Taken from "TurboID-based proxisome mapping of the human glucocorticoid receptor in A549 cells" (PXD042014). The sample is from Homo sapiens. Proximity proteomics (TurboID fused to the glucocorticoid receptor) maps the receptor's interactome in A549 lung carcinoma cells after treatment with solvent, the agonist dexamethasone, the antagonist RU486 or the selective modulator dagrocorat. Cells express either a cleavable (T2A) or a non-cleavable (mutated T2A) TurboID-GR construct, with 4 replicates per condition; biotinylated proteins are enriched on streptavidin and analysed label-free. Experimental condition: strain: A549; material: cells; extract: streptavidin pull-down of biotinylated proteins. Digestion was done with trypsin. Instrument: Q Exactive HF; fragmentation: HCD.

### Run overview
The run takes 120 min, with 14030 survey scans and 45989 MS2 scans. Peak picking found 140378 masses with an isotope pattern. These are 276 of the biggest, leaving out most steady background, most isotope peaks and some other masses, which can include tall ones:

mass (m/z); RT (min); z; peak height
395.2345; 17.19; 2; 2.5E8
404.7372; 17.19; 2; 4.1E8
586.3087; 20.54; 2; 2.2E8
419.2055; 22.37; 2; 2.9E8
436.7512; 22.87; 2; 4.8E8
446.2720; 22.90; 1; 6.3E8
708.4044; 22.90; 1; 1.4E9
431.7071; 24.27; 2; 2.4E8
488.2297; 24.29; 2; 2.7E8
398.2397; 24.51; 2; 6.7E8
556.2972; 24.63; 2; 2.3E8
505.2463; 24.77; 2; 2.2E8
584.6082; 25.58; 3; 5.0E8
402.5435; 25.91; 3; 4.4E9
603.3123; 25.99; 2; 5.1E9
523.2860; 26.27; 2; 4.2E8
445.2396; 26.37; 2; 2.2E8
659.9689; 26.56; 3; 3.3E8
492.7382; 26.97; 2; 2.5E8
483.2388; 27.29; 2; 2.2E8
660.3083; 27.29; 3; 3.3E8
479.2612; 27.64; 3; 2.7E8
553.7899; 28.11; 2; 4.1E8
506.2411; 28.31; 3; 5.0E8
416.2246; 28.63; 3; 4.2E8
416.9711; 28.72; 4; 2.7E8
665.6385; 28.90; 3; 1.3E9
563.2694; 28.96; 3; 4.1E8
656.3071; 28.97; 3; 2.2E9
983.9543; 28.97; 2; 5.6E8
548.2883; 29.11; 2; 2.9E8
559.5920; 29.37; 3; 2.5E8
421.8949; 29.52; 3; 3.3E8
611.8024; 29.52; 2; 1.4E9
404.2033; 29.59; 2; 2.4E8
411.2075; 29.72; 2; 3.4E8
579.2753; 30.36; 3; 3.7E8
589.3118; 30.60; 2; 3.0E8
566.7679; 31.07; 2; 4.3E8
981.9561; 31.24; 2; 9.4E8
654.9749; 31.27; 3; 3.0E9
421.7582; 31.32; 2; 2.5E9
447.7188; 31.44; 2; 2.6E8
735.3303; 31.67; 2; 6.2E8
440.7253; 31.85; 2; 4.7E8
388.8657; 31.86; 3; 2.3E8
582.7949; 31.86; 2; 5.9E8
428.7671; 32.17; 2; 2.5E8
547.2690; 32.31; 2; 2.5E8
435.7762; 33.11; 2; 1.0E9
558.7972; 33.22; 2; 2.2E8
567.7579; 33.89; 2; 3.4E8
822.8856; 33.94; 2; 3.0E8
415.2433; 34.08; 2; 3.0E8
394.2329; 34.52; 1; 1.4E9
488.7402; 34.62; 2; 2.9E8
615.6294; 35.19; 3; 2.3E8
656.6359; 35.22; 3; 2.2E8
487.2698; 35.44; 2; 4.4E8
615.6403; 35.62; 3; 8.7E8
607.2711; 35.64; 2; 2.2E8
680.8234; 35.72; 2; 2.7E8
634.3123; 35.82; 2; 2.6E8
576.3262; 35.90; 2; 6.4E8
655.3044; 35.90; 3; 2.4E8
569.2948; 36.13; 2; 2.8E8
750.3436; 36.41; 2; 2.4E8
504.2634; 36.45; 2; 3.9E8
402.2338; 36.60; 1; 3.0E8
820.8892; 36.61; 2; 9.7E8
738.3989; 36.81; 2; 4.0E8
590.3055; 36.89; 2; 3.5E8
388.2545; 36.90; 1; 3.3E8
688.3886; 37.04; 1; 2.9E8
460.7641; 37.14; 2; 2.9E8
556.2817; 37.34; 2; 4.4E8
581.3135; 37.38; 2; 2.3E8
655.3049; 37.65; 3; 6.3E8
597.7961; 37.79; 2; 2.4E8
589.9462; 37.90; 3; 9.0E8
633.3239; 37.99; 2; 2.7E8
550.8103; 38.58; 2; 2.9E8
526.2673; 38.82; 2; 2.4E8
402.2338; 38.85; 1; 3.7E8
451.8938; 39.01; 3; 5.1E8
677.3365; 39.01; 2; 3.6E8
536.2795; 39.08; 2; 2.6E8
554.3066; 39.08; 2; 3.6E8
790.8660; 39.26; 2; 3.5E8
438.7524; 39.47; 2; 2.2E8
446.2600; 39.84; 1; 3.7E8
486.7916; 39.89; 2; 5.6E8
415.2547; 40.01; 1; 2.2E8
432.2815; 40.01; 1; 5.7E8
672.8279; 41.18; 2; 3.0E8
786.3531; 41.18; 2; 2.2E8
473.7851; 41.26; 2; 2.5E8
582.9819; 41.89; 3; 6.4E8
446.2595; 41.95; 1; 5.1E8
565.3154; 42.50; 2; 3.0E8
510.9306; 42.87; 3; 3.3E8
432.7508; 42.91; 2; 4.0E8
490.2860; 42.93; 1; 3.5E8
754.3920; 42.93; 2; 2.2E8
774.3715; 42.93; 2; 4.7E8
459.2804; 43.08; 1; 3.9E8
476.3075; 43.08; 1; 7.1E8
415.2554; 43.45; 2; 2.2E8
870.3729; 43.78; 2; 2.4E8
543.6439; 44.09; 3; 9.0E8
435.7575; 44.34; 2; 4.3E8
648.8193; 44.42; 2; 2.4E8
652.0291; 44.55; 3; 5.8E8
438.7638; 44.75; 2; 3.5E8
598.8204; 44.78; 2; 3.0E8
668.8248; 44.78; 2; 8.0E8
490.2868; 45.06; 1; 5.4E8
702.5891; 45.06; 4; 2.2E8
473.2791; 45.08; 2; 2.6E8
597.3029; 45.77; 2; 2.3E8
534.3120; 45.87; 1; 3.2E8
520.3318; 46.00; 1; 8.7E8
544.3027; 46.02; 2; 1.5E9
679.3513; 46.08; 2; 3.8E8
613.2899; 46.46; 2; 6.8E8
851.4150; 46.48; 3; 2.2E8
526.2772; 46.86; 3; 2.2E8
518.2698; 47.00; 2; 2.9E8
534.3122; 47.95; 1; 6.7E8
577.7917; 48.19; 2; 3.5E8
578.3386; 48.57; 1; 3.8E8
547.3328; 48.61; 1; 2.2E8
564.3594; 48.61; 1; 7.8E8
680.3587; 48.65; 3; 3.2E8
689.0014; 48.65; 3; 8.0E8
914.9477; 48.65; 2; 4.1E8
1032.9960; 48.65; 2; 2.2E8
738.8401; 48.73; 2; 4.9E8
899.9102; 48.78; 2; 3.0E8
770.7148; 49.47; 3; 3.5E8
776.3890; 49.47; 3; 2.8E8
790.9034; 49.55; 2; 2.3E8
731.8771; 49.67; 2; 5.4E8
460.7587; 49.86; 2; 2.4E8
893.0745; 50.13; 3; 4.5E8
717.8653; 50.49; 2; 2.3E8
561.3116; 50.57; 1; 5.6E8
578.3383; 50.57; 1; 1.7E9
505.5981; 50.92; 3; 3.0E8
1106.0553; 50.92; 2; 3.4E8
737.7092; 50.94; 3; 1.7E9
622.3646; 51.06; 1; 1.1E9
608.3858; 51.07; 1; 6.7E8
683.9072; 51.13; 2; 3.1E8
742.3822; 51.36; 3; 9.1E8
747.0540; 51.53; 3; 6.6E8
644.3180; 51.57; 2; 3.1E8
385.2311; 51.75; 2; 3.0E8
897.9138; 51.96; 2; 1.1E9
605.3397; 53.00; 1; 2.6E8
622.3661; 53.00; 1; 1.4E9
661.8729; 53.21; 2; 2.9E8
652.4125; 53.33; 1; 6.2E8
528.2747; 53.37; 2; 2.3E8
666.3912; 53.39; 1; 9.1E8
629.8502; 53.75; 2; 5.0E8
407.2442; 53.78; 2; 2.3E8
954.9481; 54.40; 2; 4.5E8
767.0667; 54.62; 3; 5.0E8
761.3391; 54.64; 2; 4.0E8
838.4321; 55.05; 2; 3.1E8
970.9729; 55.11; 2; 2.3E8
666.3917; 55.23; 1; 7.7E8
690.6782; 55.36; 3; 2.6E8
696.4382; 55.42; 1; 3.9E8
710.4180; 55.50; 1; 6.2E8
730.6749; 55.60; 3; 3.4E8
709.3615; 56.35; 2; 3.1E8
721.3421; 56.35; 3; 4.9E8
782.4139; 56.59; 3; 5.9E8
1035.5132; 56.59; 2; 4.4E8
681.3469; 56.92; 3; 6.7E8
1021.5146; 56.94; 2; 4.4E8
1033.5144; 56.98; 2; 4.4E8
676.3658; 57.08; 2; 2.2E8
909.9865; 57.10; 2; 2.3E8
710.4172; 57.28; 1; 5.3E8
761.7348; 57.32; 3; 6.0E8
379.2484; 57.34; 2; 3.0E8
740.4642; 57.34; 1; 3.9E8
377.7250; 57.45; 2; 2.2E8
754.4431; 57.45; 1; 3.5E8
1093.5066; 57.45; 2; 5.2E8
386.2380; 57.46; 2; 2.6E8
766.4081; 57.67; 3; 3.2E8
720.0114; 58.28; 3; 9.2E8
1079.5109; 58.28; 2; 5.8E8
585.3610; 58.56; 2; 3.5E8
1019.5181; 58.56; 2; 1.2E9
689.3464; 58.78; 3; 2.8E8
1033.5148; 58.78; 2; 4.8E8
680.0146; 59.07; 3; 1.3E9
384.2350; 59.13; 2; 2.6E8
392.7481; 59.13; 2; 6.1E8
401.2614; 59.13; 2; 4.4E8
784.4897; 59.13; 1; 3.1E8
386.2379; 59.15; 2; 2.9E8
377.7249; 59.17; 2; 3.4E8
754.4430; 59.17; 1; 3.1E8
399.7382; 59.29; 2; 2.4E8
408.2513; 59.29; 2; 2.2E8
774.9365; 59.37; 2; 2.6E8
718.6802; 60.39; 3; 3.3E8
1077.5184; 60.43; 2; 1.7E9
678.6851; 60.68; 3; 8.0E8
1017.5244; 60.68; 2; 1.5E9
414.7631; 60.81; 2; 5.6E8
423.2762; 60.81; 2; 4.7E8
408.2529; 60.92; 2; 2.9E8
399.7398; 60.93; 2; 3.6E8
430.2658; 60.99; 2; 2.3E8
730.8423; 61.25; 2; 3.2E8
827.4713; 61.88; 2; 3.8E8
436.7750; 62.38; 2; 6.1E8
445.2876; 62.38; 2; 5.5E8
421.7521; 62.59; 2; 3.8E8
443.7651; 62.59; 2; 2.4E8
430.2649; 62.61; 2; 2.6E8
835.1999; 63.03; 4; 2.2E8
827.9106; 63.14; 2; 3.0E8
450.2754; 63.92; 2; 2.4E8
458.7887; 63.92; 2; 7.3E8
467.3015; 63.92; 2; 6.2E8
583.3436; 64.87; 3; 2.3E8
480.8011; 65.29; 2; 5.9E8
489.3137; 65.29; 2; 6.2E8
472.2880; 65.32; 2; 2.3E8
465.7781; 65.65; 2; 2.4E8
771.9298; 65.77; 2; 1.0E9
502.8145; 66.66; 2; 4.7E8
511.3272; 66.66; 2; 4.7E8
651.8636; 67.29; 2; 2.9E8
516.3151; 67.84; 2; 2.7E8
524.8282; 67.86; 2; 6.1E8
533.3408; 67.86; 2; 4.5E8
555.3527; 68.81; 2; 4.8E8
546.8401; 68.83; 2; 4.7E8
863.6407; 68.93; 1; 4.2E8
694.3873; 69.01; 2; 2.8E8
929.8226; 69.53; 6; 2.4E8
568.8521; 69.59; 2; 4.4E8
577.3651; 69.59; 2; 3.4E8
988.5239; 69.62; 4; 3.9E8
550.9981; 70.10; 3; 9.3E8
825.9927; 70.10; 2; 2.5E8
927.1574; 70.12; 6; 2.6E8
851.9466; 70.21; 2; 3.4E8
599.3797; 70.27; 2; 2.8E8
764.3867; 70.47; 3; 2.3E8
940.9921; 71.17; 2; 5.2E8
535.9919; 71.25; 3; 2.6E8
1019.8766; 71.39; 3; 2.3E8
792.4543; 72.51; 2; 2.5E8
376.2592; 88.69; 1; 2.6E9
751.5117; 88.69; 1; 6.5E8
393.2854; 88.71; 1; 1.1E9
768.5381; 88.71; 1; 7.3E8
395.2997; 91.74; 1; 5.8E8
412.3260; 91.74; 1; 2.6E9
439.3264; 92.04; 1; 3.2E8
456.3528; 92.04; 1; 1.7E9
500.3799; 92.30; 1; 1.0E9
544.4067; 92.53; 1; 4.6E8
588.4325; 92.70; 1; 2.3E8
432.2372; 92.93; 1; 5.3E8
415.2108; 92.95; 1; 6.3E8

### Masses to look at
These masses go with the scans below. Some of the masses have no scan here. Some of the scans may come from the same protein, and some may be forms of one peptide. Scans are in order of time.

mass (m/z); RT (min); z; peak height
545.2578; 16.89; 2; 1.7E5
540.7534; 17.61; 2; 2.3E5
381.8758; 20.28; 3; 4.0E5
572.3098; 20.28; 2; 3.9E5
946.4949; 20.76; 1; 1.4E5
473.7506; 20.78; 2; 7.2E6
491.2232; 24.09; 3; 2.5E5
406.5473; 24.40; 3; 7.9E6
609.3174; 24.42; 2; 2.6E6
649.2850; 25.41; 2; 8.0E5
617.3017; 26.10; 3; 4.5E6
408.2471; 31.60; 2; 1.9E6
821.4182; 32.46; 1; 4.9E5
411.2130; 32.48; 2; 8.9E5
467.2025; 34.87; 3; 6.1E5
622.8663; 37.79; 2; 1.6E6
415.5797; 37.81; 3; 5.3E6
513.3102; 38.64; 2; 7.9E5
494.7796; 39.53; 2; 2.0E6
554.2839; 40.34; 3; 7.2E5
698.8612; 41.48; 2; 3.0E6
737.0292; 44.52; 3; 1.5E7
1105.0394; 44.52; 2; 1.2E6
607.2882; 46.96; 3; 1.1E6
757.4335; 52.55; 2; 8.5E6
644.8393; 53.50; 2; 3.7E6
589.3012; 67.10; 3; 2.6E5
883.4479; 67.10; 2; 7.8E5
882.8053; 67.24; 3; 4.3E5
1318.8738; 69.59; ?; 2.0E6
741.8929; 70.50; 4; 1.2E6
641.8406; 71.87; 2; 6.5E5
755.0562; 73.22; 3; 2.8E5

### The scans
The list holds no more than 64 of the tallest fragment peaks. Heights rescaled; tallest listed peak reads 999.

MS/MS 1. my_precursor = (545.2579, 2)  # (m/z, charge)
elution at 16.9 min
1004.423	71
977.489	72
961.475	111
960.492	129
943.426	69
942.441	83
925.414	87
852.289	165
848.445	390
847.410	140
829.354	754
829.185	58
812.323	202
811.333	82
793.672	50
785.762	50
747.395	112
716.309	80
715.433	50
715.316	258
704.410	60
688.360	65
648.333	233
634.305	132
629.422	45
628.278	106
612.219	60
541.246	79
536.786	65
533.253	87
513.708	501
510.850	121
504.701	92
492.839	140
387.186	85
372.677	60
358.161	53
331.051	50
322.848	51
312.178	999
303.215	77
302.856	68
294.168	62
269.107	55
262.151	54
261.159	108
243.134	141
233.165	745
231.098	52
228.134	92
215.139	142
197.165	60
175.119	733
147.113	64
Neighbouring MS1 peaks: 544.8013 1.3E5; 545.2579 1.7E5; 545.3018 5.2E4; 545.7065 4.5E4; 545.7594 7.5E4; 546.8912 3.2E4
Peptide call: FLNSSNDHR (very strong)
Annotated peaks: 175.119 y1, 228.134 int. LN, 233.165 a2, 261.159 b2, 294.168 y2-18, 312.178 y2, 358.161 y6(2+), 541.246 y4, 628.278 y5, 715.316 y6, 811.333 y7-18, 812.323 y7-17, 829.354 y7, 925.414 y8-17, 942.441 y8

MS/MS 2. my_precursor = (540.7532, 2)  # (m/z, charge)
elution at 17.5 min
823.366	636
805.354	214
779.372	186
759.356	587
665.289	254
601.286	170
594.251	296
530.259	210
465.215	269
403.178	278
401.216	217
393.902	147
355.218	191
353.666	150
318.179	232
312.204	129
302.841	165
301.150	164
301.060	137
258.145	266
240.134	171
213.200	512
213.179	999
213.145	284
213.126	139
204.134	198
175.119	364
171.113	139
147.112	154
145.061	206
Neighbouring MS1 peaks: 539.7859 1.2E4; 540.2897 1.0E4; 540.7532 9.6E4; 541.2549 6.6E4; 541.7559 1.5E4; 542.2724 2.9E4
Peptide call: SGLGTAEM[Oxidation]NGK (very strong)
Annotated peaks: 145.061 b2, 147.112 y1, 171.113 int. GL, 204.134 y2, 240.134 b3-18, 258.145 b3, 301.150 y3-17, 318.179 y3, 401.216 y4-64, 403.178 y8-18(2+), 465.215 y4, 530.259 y5-64, 594.251 y5, 665.289 y6, 805.354 y8-18, 823.366 y8

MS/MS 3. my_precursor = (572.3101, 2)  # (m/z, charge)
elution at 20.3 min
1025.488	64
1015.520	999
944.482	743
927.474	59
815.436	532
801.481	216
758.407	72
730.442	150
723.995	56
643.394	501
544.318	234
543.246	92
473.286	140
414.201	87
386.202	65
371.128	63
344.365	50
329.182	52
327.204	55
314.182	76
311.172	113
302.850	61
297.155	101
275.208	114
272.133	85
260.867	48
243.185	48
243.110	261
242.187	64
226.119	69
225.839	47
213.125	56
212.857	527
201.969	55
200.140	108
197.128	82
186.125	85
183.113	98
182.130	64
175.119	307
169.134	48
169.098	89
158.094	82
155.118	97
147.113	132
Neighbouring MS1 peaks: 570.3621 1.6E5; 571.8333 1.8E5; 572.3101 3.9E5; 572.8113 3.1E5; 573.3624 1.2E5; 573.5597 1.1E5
Peptide call: KAEGSPNQGKK (very strong)
Annotated peaks: 147.113 y1, 182.130 b2-18, 183.113 b2-17, 186.125 int. GK, 200.140 b2, 243.110 int. NQ, 275.208 y2, 311.172 b3-18, 314.182 int. QGK, 329.182 b3, 386.202 b4, 758.407 y7, 815.436 y8, 944.482 y9, 1015.520 y10

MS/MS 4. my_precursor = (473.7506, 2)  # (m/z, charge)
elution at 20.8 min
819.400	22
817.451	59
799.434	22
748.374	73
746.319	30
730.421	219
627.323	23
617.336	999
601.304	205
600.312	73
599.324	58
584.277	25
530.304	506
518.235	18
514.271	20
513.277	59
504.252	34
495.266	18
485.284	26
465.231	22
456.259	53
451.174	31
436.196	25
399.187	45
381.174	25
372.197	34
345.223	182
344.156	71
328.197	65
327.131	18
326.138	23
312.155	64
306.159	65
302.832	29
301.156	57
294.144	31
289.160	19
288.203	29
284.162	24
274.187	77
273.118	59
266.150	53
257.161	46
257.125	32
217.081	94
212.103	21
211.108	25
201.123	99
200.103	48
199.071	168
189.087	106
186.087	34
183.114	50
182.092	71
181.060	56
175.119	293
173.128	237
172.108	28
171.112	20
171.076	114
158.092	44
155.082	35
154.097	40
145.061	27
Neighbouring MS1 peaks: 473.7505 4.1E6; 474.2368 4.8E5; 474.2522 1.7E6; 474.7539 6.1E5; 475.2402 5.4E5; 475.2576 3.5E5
Peptide call: ESLSGQAVR (very strong)
Annotated peaks: 145.061 int. SG, 158.092 y1-17, 171.112 int. AV, 172.108 int. QA-28, 173.128 int. SL-28, 175.119 y1, 183.114 int. SL-18, 186.087 int. GQ, 189.087 a2, 199.071 b2-18, 200.103 int. QA, 201.123 int. SL, 217.081 b2, 257.125 int. GQA, 257.161 y2-17, 273.118 int. SGQ, 274.187 y2, 312.155 b3-18, 328.197 y3-17, 344.156 int. SGQA, 345.223 y3, 399.187 b4-18, 456.259 y4-17, 513.277 y5-17, 530.304 y5, 599.324 y6-18, 600.312 y6-17, 617.336 y6, 730.421 y7, 799.434 y8-18, 817.451 y8

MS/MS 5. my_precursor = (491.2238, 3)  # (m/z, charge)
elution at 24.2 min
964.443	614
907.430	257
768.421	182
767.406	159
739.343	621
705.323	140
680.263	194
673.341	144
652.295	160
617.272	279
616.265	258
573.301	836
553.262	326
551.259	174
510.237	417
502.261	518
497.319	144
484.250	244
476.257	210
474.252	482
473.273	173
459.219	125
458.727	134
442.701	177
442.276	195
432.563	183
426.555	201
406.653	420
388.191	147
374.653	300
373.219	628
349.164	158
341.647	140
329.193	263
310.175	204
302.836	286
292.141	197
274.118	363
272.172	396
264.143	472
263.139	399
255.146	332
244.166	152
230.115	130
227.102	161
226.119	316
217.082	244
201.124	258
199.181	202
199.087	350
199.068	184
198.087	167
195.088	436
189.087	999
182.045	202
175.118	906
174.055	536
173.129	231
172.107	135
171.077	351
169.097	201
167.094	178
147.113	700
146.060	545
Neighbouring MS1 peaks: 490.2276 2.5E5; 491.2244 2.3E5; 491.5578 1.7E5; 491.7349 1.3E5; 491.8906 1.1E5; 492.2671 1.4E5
Peptide call: DTPGHGSGW[Trp->Kynurenin]AETPR (strong)
Annotated peaks: 175.118 y1, 189.087 a2, 199.068 b2-18, 217.082 b2, 255.146 y2-17, 272.172 y2, 274.118 b6-18(2+), 292.141 int. PGH, 349.164 int. PGHG, 373.219 y3, 484.250 y4-18, 502.261 y4, 551.259 y10(2+), 573.301 y5, 907.430 y8, 964.443 y9

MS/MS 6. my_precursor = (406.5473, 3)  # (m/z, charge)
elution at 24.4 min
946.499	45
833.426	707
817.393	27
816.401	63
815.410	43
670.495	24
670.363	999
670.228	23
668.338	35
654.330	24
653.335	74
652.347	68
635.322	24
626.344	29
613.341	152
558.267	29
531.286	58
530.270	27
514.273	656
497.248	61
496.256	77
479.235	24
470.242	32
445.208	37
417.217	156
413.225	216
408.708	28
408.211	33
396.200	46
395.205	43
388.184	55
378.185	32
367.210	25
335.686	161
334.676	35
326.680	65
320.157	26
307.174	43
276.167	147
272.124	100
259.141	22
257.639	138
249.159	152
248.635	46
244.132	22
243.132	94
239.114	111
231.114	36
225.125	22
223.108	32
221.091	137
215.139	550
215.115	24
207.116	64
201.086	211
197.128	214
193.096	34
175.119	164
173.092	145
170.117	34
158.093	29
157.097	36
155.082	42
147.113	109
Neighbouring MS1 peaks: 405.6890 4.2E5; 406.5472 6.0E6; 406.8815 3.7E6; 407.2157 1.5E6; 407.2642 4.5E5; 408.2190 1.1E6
Peptide call: AAEIYGVTHTR (very strong)
Annotated peaks: 157.097 int. GV, 158.093 y1-17, 173.092 int. AE-28, 175.119 y1, 193.096 int. YG-28, 201.086 int. AE, 207.116 y3(2+), 215.139 int. EI-28, 221.091 int. YG, 225.125 int. EI-18, 239.114 int. TH, 243.132 int. EI, 244.132 a3, 248.635 y4-18(2+), 257.639 y4(2+), 259.141 y2-17, 272.124 b3, 276.167 y2, 307.174 y5(2+), 320.157 int. YGV, 326.680 y6-18(2+), 335.686 y6(2+), 395.205 int. GVTH, 396.200 y3-17, 408.211 y7-18(2+), 408.708 y7-17(2+), 413.225 y3, 417.217 y7(2+), 497.248 y4-17, 514.273 y4, 613.341 y5, 652.347 y6-18, 653.335 y6-17, 670.363 y6, 815.410 y7-18, 816.401 y7-17, 833.426 y7

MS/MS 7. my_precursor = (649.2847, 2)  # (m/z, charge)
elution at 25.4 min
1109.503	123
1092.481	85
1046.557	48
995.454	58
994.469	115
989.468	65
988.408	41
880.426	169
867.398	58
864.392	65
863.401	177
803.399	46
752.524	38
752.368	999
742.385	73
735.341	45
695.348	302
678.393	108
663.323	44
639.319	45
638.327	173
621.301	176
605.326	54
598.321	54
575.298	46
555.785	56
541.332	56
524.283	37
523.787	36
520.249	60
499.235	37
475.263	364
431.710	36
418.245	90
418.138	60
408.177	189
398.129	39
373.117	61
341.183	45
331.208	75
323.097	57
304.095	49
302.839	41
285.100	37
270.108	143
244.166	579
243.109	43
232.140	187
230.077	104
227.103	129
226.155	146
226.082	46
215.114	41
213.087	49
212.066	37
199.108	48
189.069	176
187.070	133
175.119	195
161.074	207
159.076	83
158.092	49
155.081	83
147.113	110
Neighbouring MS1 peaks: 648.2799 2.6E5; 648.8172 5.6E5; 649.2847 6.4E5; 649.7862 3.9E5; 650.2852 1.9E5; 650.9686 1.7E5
Peptide call: GMDNQGGYGSVGR (very strong)
Annotated peaks: 158.092 y1-17, 161.074 a2, 175.119 y1, 189.069 b2, 215.114 y2-17, 230.077 int. DN, 232.140 y2, 243.109 int. NQ, 304.095 b3, 331.208 y3, 418.138 b4, 418.245 y4, 431.710 y9-18(2+), 475.263 y5, 621.301 y6-17, 638.327 y6, 695.348 y7, 735.341 y8-17, 752.368 y8, 863.401 y9-17, 880.426 y9, 994.469 y10, 1092.481 y11-17, 1109.503 y11

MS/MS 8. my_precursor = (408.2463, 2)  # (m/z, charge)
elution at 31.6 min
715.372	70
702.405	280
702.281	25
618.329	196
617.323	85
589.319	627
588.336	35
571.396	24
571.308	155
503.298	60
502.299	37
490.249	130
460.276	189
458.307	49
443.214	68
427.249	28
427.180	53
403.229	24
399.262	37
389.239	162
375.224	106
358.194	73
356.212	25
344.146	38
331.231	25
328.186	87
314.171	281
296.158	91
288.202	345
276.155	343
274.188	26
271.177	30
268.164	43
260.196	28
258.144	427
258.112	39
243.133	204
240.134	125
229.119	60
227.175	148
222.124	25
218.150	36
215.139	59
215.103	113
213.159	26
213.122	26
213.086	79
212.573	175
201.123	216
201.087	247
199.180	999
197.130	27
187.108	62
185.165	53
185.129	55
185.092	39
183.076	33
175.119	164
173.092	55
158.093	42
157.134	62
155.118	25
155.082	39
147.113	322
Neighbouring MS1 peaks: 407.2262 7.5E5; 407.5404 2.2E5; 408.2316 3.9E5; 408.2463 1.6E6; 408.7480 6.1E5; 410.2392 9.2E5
Peptide call: LIEALEK (strong); ILVDVEK (very weak); LLEALEK (very weak)
Annotated peaks under the best match: 147.113 y1, 157.134 int. AL-28, 173.092 int. EA-28, 183.076 int. EA-18, 185.129 int. AL, 199.180 a2, 201.087 int. EA, 215.139 int. IE-28, 227.175 b2, 243.133 int. IE, 258.144 y2-18, 276.155 y2, 296.158 int. IEA-18, 314.171 int. IEA, 389.239 y3, 443.214 int. EALE, 460.276 y4, 571.308 y5-18, 589.319 y5, 702.405 y6

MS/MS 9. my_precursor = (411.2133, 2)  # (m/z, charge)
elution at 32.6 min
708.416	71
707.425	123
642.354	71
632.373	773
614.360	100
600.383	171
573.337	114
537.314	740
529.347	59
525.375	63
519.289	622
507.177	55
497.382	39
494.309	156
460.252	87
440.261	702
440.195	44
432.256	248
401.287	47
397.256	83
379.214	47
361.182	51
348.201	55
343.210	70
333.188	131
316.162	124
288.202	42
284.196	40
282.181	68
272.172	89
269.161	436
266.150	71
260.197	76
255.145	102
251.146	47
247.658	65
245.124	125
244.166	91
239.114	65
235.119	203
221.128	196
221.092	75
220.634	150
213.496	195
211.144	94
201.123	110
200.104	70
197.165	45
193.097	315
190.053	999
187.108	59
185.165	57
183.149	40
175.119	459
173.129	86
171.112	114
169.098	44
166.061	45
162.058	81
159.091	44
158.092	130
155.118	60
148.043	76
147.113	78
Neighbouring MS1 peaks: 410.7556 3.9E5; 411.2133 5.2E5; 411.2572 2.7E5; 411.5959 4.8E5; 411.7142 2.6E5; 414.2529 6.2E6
Peptide call: [Acetyl]-M[Oxidation]LSVASR (very strong)
Annotated peaks: 158.092 y1-17, 162.058 a1, 175.119 y1, 190.053 b1, 245.124 y2-17, 316.162 y3-17, 333.188 y3, 379.214 prec-64(2+), 432.256 y4, 519.289 y5, 614.360 y6-18, 632.373 y6

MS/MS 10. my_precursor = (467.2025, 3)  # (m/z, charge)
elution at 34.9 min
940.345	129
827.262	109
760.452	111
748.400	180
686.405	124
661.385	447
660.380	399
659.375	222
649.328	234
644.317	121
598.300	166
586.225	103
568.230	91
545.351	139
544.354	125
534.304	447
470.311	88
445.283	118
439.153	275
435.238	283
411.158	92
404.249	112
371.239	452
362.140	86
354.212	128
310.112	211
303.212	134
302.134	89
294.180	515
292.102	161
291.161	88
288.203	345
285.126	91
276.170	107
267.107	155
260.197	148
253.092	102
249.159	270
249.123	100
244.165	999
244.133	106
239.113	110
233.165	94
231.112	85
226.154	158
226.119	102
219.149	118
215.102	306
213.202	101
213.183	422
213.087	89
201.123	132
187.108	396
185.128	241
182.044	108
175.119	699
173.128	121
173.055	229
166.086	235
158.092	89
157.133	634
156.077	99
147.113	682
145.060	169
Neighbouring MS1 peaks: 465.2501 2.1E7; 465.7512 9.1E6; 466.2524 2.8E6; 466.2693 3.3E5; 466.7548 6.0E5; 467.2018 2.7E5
Peptide call: GDHEFTDYM[Oxidation]IR (very strong)
Annotated peaks: 145.060 a2, 158.092 y1-17, 173.055 b2, 175.119 y1, 288.203 y2, 292.102 b3-18, 310.112 b3, 371.239 y3-64, 411.158 a4, 435.238 y3, 439.153 b4, 534.304 y4-64, 586.225 b5, 598.300 y4, 649.328 y5-64

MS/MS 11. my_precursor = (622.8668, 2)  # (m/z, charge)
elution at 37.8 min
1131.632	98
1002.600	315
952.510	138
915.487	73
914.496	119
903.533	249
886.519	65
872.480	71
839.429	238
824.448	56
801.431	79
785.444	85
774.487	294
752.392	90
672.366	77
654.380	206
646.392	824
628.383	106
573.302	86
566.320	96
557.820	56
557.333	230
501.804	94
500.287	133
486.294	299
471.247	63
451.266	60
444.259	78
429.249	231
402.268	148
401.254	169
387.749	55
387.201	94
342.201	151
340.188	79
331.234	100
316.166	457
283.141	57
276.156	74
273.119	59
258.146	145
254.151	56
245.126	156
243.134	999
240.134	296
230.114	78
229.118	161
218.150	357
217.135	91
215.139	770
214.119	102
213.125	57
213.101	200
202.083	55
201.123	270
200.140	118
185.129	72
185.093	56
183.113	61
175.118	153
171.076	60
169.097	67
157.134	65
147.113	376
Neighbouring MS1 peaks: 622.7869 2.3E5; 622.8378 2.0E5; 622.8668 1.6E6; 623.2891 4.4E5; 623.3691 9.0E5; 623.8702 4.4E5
Peptide call: IEVEKPFAIAK (very strong)
Annotated peaks: 147.113 y1, 157.134 int. AI-28, 185.129 int. AI, 200.140 y2-18, 201.123 y2-17, 215.139 a2, 217.135 int. PF-28, 218.150 y2, 229.118 int. EV, 240.134 int. EK-18, 243.134 b2, 245.126 int. PF, 258.146 int. EK, 316.166 int. PFA, 331.234 y3, 340.188 b6-17(2+), 342.201 b3, 387.749 y7(2+), 402.268 y4, 429.249 int. PFAI, 444.259 int. KPFA, 471.247 b4, 500.287 int. PFAIA, 501.804 y9(2+), 566.320 y10(2+), 646.392 y6, 774.487 y7, 903.533 y8, 914.496 b8, 1002.600 y9, 1131.632 y10

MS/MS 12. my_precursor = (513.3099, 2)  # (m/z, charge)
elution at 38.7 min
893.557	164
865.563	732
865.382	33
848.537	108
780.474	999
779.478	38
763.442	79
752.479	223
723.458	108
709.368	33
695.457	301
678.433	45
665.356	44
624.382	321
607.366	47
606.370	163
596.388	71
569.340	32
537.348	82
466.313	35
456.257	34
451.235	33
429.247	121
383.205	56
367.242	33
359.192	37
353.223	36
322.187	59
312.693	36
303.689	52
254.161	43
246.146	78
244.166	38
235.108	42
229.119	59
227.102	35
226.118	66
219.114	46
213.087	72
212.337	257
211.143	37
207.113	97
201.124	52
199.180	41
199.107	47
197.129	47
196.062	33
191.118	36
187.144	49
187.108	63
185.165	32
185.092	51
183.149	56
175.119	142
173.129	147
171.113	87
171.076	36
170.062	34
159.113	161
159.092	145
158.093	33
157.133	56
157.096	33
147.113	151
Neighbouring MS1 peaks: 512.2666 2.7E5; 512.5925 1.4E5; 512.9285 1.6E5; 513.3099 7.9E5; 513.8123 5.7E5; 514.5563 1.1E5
Peptide call: RPLVASVGLN (very strong)
Annotated peaks: 229.119 y2-17, 246.146 y2, 254.161 b2, 303.689 b6-18(2+), 312.693 b6(2+), 353.223 b7-18(2+), 367.242 b3, 466.313 b4, 537.348 b5, 596.388 a6, 606.370 b6-18, 607.366 b6-17, 624.382 b6, 695.457 a7, 723.458 b7, 752.479 a8, 763.442 b8-17, 780.474 b8, 865.563 a9, 893.557 b9

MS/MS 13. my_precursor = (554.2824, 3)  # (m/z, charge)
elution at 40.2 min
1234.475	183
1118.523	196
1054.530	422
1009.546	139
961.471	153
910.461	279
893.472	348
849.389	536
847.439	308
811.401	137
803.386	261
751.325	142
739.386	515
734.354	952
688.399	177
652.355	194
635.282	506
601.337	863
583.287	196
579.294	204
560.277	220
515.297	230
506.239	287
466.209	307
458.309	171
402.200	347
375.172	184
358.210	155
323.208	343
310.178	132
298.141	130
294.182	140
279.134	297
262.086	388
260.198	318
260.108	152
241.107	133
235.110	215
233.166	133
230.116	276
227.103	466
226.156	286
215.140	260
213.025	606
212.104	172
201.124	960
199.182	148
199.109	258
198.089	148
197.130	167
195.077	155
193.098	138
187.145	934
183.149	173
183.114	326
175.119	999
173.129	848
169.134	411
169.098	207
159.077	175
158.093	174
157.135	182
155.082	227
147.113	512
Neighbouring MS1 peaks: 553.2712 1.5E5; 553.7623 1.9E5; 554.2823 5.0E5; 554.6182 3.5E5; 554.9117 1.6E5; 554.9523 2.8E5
Peptide call: LSLTQSDISHIGSM[Oxidation]R (strong)
Annotated peaks: 158.093 y1-17, 173.129 a2, 175.119 y1, 183.114 b2-18, 201.124 b2, 402.200 y7(2+), 466.209 y4, 515.297 y5-64, 579.294 y5, 652.355 y6-64, 739.386 y7-64, 803.386 y7, 1054.530 y10-64, 1118.523 y10

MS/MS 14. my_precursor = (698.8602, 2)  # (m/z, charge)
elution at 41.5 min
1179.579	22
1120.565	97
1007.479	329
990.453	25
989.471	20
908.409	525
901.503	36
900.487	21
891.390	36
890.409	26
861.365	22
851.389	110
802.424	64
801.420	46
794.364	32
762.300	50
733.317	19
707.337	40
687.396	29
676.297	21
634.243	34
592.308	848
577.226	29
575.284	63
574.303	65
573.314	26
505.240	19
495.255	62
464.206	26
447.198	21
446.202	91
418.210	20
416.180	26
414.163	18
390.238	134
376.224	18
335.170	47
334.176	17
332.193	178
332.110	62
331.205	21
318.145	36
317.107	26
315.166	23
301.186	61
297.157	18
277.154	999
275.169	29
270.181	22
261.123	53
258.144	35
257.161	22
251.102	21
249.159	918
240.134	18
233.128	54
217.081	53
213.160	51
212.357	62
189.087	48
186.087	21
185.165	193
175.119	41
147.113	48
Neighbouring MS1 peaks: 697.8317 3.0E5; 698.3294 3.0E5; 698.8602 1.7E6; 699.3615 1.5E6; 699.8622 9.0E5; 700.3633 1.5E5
Peptide call: LYIVGGSDPYGQK (very strong)
Annotated peaks: 147.113 y1, 185.165 int. IV-28, 186.087 int. GQ, 213.160 int. IV, 233.128 int. PY-28, 249.159 a2, 257.161 y2-18, 258.144 y2-17, 261.123 int. PY, 270.181 int. IVG, 275.169 y2, 277.154 b2, 315.166 y3-17, 317.107 int. GGSD, 318.145 int. PYG, 332.193 y3, 376.224 int. YIV, 390.238 b3, 446.202 int. PYGQ, 495.255 y4, 575.284 y5-17, 592.308 y5, 707.337 y6, 794.364 y7, 851.389 y8, 891.390 y9-17, 908.409 y9, 989.471 y10-18, 990.453 y10-17, 1007.479 y10, 1120.565 y11
Apparently also in the isolation window: SEDYVDIVQGNR, 2+, precursor 697.83. Ions: 175.119 y1, 217.081 b2, 332.110 b3, 573.314 y5, 801.420 y7, 900.487 y8

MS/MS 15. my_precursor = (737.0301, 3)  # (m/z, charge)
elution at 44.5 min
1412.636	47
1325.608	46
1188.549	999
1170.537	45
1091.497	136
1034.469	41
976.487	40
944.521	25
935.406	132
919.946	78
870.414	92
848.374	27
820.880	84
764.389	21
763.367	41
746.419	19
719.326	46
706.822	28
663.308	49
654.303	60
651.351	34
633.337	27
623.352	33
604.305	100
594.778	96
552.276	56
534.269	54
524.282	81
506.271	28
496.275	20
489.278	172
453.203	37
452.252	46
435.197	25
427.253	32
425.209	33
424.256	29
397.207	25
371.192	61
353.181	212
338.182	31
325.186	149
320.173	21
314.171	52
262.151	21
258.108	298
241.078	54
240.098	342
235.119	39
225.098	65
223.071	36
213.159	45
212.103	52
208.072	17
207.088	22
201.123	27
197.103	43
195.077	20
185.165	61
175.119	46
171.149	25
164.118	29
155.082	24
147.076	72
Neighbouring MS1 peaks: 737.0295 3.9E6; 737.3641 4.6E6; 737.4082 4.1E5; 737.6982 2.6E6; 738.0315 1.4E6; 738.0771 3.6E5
Peptide call: EQIVVDLSHPGVSEDDQVSR (very strong)
Annotated peaks: 155.082 int. PG, 175.119 y1, 185.165 int. IV-28, 197.103 int. SH-28, 201.123 int. LS, 207.088 int. SH-18, 213.159 int. IV, 225.098 int. SH, 235.119 int. HP, 240.098 b2-18, 258.108 b2, 262.151 y2, 314.171 int. VVD, 320.173 int. LSH-18, 338.182 int. LSH, 353.181 b3-18, 371.192 b3, 427.253 int. IVVD, 452.252 b4-18, 489.278 y4, 594.778 y11(2+), 604.305 y5, 654.303 y12-18(2+), 663.308 y12(2+), 706.822 y13(2+), 719.326 y6, 763.367 y14(2+), 820.880 y15(2+), 848.374 y7, 870.414 y16(2+), 919.946 y17(2+), 935.406 y8, 976.487 y18(2+), 1034.469 y9, 1091.497 y10, 1170.537 y11-18, 1188.549 y11, 1325.608 y12, 1412.636 y13

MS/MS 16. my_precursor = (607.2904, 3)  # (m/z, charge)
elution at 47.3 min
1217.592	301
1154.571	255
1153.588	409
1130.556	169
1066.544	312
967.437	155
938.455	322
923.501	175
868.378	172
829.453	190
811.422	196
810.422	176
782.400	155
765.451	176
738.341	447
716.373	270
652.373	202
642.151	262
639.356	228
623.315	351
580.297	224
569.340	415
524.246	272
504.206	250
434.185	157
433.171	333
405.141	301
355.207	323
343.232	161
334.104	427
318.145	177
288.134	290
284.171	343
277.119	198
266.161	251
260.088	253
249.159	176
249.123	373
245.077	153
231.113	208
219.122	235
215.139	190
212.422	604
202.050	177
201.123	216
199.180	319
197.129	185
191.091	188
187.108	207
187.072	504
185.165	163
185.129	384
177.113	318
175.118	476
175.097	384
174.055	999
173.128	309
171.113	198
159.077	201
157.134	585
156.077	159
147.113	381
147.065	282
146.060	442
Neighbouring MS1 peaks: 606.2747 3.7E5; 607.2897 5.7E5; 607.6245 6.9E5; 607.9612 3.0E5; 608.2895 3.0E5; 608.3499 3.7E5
Peptide call: VW[Dioxidation]DAVSGDELM[Oxidation]TLAHK (strong)
Annotated peaks: 147.113 y1, 266.161 y2-18, 284.171 y2, 318.145 b2, 355.207 y3, 433.171 b3, 504.206 b4, 569.340 y5, 652.373 y6-64, 716.373 y6, 829.453 y7, 1066.544 y10-64, 1130.556 y10, 1153.588 y11-64, 1217.592 y11

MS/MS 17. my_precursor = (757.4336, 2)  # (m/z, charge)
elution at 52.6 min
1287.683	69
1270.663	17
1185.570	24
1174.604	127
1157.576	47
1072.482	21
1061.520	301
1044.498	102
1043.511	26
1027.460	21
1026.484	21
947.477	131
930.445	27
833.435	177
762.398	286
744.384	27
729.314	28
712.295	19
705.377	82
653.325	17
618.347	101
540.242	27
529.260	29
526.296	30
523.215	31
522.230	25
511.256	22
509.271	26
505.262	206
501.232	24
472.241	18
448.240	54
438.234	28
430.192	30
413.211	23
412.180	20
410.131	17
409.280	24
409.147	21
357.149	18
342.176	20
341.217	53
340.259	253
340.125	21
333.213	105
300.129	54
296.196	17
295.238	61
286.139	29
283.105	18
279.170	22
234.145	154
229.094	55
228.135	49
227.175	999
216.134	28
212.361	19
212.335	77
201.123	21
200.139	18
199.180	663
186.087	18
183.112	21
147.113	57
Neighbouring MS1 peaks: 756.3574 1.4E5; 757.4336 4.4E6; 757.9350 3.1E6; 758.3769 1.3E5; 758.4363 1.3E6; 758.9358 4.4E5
Peptide call: LLLINNAGSLGDVSK (very strong)
Annotated peaks: 147.113 y1, 183.112 int. SL-18, 186.087 int. NA, 199.180 a2, 200.139 int. IN-28, 201.123 int. SL, 216.134 y2-18, 227.175 b2, 228.135 int. IN, 229.094 int. NN, 234.145 y2, 286.139 int. LGD, 300.129 int. NNA, 333.213 y3, 340.259 b3, 341.217 int. LIN, 342.176 int. INN, 357.149 int. NNAG, 413.211 int. INNA, 448.240 y4, 505.262 y5, 618.347 y6, 705.377 y7, 744.384 y8-18, 762.398 y8, 833.435 y9, 930.445 y10-17, 947.477 y10, 1043.511 y11-18, 1044.498 y11-17, 1061.520 y11, 1157.576 y12-17, 1174.604 y12, 1270.663 y13-17, 1287.683 y13

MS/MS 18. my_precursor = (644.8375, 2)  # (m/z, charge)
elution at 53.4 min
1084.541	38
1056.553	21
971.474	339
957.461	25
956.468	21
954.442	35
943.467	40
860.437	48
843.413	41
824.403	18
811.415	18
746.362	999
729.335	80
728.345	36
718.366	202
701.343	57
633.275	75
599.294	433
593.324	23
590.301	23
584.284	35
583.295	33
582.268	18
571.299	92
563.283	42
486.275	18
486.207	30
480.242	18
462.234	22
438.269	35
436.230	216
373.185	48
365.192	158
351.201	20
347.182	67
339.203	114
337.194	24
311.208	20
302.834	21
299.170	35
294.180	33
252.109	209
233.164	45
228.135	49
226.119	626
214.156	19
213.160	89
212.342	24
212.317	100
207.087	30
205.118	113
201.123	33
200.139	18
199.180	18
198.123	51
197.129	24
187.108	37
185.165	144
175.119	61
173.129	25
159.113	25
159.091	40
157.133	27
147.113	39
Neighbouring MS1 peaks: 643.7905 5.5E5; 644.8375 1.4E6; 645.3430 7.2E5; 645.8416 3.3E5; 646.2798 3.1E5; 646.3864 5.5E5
Peptide call: HNIAYFPQIVS (very strong)
Annotated peaks: 185.165 int. IV-28, 187.108 y2-18, 198.123 int. PQ-28, 200.139 int. NI-28, 205.118 y2, 213.160 int. IV, 226.119 int. PQ, 228.135 int. NI, 252.109 b2, 299.170 int. NIA, 337.194 a3, 339.203 int. PQI, 347.182 b3-18, 365.192 b3, 373.185 int. FPQ, 436.230 b4, 438.269 int. PQIV, 462.234 int. NIAY, 571.299 a5, 582.268 b5-17, 599.294 b5, 718.366 a6, 728.345 b6-18, 729.335 b6-17, 746.362 b6, 843.413 b7, 954.442 b8-17, 971.474 b8

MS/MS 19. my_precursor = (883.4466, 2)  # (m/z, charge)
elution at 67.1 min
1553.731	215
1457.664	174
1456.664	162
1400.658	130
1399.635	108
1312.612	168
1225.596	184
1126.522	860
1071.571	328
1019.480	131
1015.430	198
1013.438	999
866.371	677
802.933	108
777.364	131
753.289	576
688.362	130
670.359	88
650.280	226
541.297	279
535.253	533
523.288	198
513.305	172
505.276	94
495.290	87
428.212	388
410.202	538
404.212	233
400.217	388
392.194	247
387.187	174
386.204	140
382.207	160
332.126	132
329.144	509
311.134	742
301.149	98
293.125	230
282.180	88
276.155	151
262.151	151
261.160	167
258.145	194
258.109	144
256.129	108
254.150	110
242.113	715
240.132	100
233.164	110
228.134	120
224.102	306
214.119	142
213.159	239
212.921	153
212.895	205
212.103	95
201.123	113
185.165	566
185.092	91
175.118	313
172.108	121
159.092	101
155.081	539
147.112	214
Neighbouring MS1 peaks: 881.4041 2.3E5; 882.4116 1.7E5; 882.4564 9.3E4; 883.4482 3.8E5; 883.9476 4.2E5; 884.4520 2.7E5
Peptide call: VLPGSSVLFLCDMQEK (very strong)
Annotated peaks: 147.112 y1, 155.081 int. PG, 185.165 a2, 213.159 b2, 224.102 int. PGS-18, 233.164 int. LF-28, 242.113 int. PGS, 258.109 int. QE, 258.145 y2-18, 261.160 int. LF, 276.155 y2, 329.144 int. PGSS, 332.126 int. LCD, 386.204 y3-18, 387.187 y3-17, 404.212 y3, 428.212 int. PGSSV, 513.305 a6, 523.288 b6-18, 535.253 y4, 541.297 b6, 650.280 y5, 753.289 y6, 777.364 y14(2+), 866.371 y7, 1013.438 y8, 1126.522 y9, 1225.596 y10, 1312.612 y11, 1456.664 y13, 1457.664 y13+i, 1553.731 y14

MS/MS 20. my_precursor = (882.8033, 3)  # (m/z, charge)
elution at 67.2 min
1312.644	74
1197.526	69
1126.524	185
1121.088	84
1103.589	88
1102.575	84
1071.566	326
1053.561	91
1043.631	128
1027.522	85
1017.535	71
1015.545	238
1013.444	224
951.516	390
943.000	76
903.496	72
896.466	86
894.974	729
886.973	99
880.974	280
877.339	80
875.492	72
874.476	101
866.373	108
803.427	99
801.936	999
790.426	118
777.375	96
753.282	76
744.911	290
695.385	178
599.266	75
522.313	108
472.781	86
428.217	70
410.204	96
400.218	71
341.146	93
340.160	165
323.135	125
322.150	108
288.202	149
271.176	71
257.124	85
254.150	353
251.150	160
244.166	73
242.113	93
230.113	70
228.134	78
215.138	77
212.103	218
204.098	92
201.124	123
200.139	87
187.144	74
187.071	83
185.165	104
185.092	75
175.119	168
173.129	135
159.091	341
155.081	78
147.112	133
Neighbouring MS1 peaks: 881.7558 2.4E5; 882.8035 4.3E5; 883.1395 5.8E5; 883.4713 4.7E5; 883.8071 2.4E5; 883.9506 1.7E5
Peptide call: AAARPSLGRVLPGSSVLFLCDMQEK picked at isotope +1 (strong)
Annotated peaks: 147.112 y1, 753.282 y6, 777.375 y14(2+), 866.373 y7, 1013.444 y8, 1126.524 y9, 1312.644 y11

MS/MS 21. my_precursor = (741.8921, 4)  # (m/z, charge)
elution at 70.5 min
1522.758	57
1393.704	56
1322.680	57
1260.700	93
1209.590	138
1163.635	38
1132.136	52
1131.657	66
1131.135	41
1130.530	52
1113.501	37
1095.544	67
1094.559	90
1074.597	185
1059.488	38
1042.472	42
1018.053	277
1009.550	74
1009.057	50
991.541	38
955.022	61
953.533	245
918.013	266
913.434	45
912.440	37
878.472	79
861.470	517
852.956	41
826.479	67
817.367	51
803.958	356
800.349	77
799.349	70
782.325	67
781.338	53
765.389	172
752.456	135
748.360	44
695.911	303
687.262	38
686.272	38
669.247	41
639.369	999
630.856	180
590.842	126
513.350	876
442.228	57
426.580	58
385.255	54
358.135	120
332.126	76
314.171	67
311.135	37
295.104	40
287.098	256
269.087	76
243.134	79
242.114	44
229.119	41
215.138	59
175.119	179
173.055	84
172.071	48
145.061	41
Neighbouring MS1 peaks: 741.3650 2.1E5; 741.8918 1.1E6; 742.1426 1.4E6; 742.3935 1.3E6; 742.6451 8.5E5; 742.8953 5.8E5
Peptide call: DGNASGTTLLEALDCILPPTRPTDKPLR (very strong)
Annotated peaks: 145.061 a2, 172.071 int. GN, 173.055 b2, 175.119 y1, 215.138 int. TL, 229.119 int. LD, 243.134 int. LE, 269.087 b3-18, 287.098 b3, 314.171 int. LEA, 332.126 int. LDC, 358.135 b4, 385.255 y3, 426.580 y11(3+), 442.228 int. PTDK, 513.350 y4, 590.842 y10(2+), 630.856 y11-17(2+), 639.369 y11(2+), 686.272 b8-18, 687.262 b8-17, 695.911 y12(2+), 752.456 y13(2+), 803.958 y14(2+), 817.367 b9, 826.479 y7, 852.956 y15-17(2+), 861.470 y15(2+), 912.440 b10-18, 918.013 y16(2+), 953.533 y17(2+), 1009.057 y18-18(2+), 1009.550 y18-18(2+)+i, 1018.053 y18(2+), 1042.472 b11-17, 1059.488 b11, 1074.597 y19(2+), 1113.501 b12-17, 1130.530 b12, 1131.135 y20(2+), 1260.700 y23(2+)

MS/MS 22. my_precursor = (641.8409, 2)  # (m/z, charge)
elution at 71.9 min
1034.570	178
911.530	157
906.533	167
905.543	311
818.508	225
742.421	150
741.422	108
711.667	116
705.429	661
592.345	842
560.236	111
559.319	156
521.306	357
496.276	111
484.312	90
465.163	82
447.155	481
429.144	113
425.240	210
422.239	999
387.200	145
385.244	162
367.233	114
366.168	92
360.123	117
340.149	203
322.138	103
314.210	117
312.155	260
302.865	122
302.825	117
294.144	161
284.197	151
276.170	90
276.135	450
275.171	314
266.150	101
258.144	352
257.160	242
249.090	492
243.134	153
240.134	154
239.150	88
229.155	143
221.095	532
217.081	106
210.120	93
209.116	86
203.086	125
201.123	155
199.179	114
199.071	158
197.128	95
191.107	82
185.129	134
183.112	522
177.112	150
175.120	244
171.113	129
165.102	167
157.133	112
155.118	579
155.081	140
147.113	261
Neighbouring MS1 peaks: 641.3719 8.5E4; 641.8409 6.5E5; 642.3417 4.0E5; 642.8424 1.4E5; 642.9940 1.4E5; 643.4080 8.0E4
Peptide call: C[Dioxidation]IESLIAVFQK (strong)
Annotated peaks: 147.113 y1, 157.133 int. IA-28, 171.113 int. AV, 183.112 int. SL-18, 185.129 int. IA, 199.071 int. ES-18, 201.123 int. SL, 217.081 int. ES, 221.095 a2, 243.134 int. IE, 249.090 b2, 257.160 y2-18, 258.144 y2-17, 275.171 y2, 276.135 int. FQ, 284.197 int. IAV, 360.123 b3-18, 385.244 int. SLIA, 422.239 y3, 447.155 b4-18, 465.163 b4, 521.306 y4, 560.236 b5-18, 592.345 y5, 705.429 y6, 818.508 y7, 905.543 y8

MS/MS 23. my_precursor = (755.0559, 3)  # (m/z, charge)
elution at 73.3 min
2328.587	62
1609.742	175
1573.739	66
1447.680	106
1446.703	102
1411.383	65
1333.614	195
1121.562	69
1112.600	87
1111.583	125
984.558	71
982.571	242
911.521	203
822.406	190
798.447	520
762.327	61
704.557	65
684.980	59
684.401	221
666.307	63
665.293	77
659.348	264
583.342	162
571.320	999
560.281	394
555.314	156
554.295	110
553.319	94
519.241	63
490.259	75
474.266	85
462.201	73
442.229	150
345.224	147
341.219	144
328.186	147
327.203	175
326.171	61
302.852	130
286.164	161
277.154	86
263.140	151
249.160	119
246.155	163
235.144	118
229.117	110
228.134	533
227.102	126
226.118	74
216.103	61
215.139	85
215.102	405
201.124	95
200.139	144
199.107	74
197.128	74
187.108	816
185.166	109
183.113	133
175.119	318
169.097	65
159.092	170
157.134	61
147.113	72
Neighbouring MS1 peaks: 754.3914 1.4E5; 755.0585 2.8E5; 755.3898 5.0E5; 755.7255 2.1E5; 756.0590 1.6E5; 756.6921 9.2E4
Peptide call: DVLNLVYLC[Cysteinyl]EALNLPEVAR (strong)
Annotated peaks: 175.119 y1, 187.108 a2, 199.107 int. PE-28, 200.139 int. LN-28, 201.124 int. EV-28, 215.102 b2, 227.102 int. PE, 228.134 int. LN, 229.117 int. EV, 235.144 int. VY-28, 246.155 y2, 249.160 int. YL-28, 263.140 int. VY, 277.154 int. YL, 286.164 y5(2+), 326.171 int. PEV, 327.203 int. VLN, 328.186 b3, 341.219 int. LNL, 345.224 y3, 442.229 b4, 474.266 y4, 554.295 y5-17, 555.314 b5, 571.320 y5, 684.401 y6, 798.447 y7, 911.521 y8, 982.571 y9, 1333.614 y11, 1446.703 y12

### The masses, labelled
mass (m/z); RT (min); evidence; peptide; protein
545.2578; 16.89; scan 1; FLNSSNDHR; ASCC3
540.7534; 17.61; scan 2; SGLGTAEM[Oxidation]NGK; IVNS1ABP
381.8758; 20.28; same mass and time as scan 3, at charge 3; KAEGSPNQGKK; RRBP1
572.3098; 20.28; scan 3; KAEGSPNQGKK; RRBP1
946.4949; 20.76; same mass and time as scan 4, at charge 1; ESLSGQAVR; UQCRFS1 (or a close relative)
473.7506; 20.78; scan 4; ESLSGQAVR; UQCRFS1 (or a close relative)
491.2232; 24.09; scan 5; DTPGHGSGW[Trp->Kynurenin]AETPR; SF3B1
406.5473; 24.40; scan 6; AAEIYGVTHTR; XAB2
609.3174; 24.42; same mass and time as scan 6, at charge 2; AAEIYGVTHTR; XAB2
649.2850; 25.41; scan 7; GMDNQGGYGSVGR; HNRNPH3
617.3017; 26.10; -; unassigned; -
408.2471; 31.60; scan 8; LIEALEK; KIF23 (or a close relative)
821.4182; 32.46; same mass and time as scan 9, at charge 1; [Acetyl]-M[Oxidation]LSVASR; UQCRFS1
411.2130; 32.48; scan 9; [Acetyl]-M[Oxidation]LSVASR; UQCRFS1
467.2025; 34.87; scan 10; GDHEFTDYM[Oxidation]IR; CMTR1
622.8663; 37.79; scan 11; IEVEKPFAIAK; PPIB
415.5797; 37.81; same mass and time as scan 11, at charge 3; IEVEKPFAIAK; PPIB
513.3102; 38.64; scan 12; RPLVASVGLN; UQCRFS1 (or a close relative)
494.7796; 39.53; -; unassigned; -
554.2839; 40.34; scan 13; LSLTQSDISHIGSM[Oxidation]R; MACROH2A2
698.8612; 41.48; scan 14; LYIVGGSDPYGQK; IVNS1ABP
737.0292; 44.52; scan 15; EQIVVDLSHPGVSEDDQVSR; UGDH
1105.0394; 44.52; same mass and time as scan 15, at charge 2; EQIVVDLSHPGVSEDDQVSR; UGDH
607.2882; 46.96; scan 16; VW[Dioxidation]DAVSGDELM[Oxidation]TLAHK; STRAP
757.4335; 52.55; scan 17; LLLINNAGSLGDVSK; SPR
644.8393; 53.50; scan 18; HNIAYFPQIVS; ISOC2
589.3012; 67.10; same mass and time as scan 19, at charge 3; VLPGSSVLFLCDMQEK; ISOC2
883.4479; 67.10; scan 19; VLPGSSVLFLCDMQEK; ISOC2
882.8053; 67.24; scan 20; AAARPSLGRVLPGSSVLFLCDMQEK picked at isotope +1; ISOC2
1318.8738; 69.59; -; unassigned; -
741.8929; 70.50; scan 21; DGNASGTTLLEALDCILPPTRPTDKPLR; EEF1A1 (or a close relative)
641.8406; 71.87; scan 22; C[Dioxidation]IESLIAVFQK; S100A11
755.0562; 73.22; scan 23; DVLNLVYLC[Cysteinyl]EALNLPEVAR; UGDH

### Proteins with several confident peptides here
- Scans 2 and 14: 2 peptides of Influenza virus NS1A-binding protein (IVNS1ABP, Q9Y6Y0). These scans cover residues 359-369 and 465-477 of its 642 residues.
- Scans 4, 9 and 12: 3 peptides of Cytochrome b-c1 complex subunit Rieske, mitochondrial (UQCRFS1, P47985). These scans cover residues 1-7 and 53-71 of its 274 residues. 2 of the peptides could also come from a close relative.
- Scans 15 and 23: 2 peptides of UDP-glucose 6-dehydrogenase (UGDH, O60701). These scans cover residues 280-298 and 374-393 of its 494 residues.
- Scans 18, 19 and 20: 3 peptides of Isochorismatase domain-containing protein 2 (ISOC2, Q96AB3). These scans cover residues 2-26 and 29-39 of its 205 residues.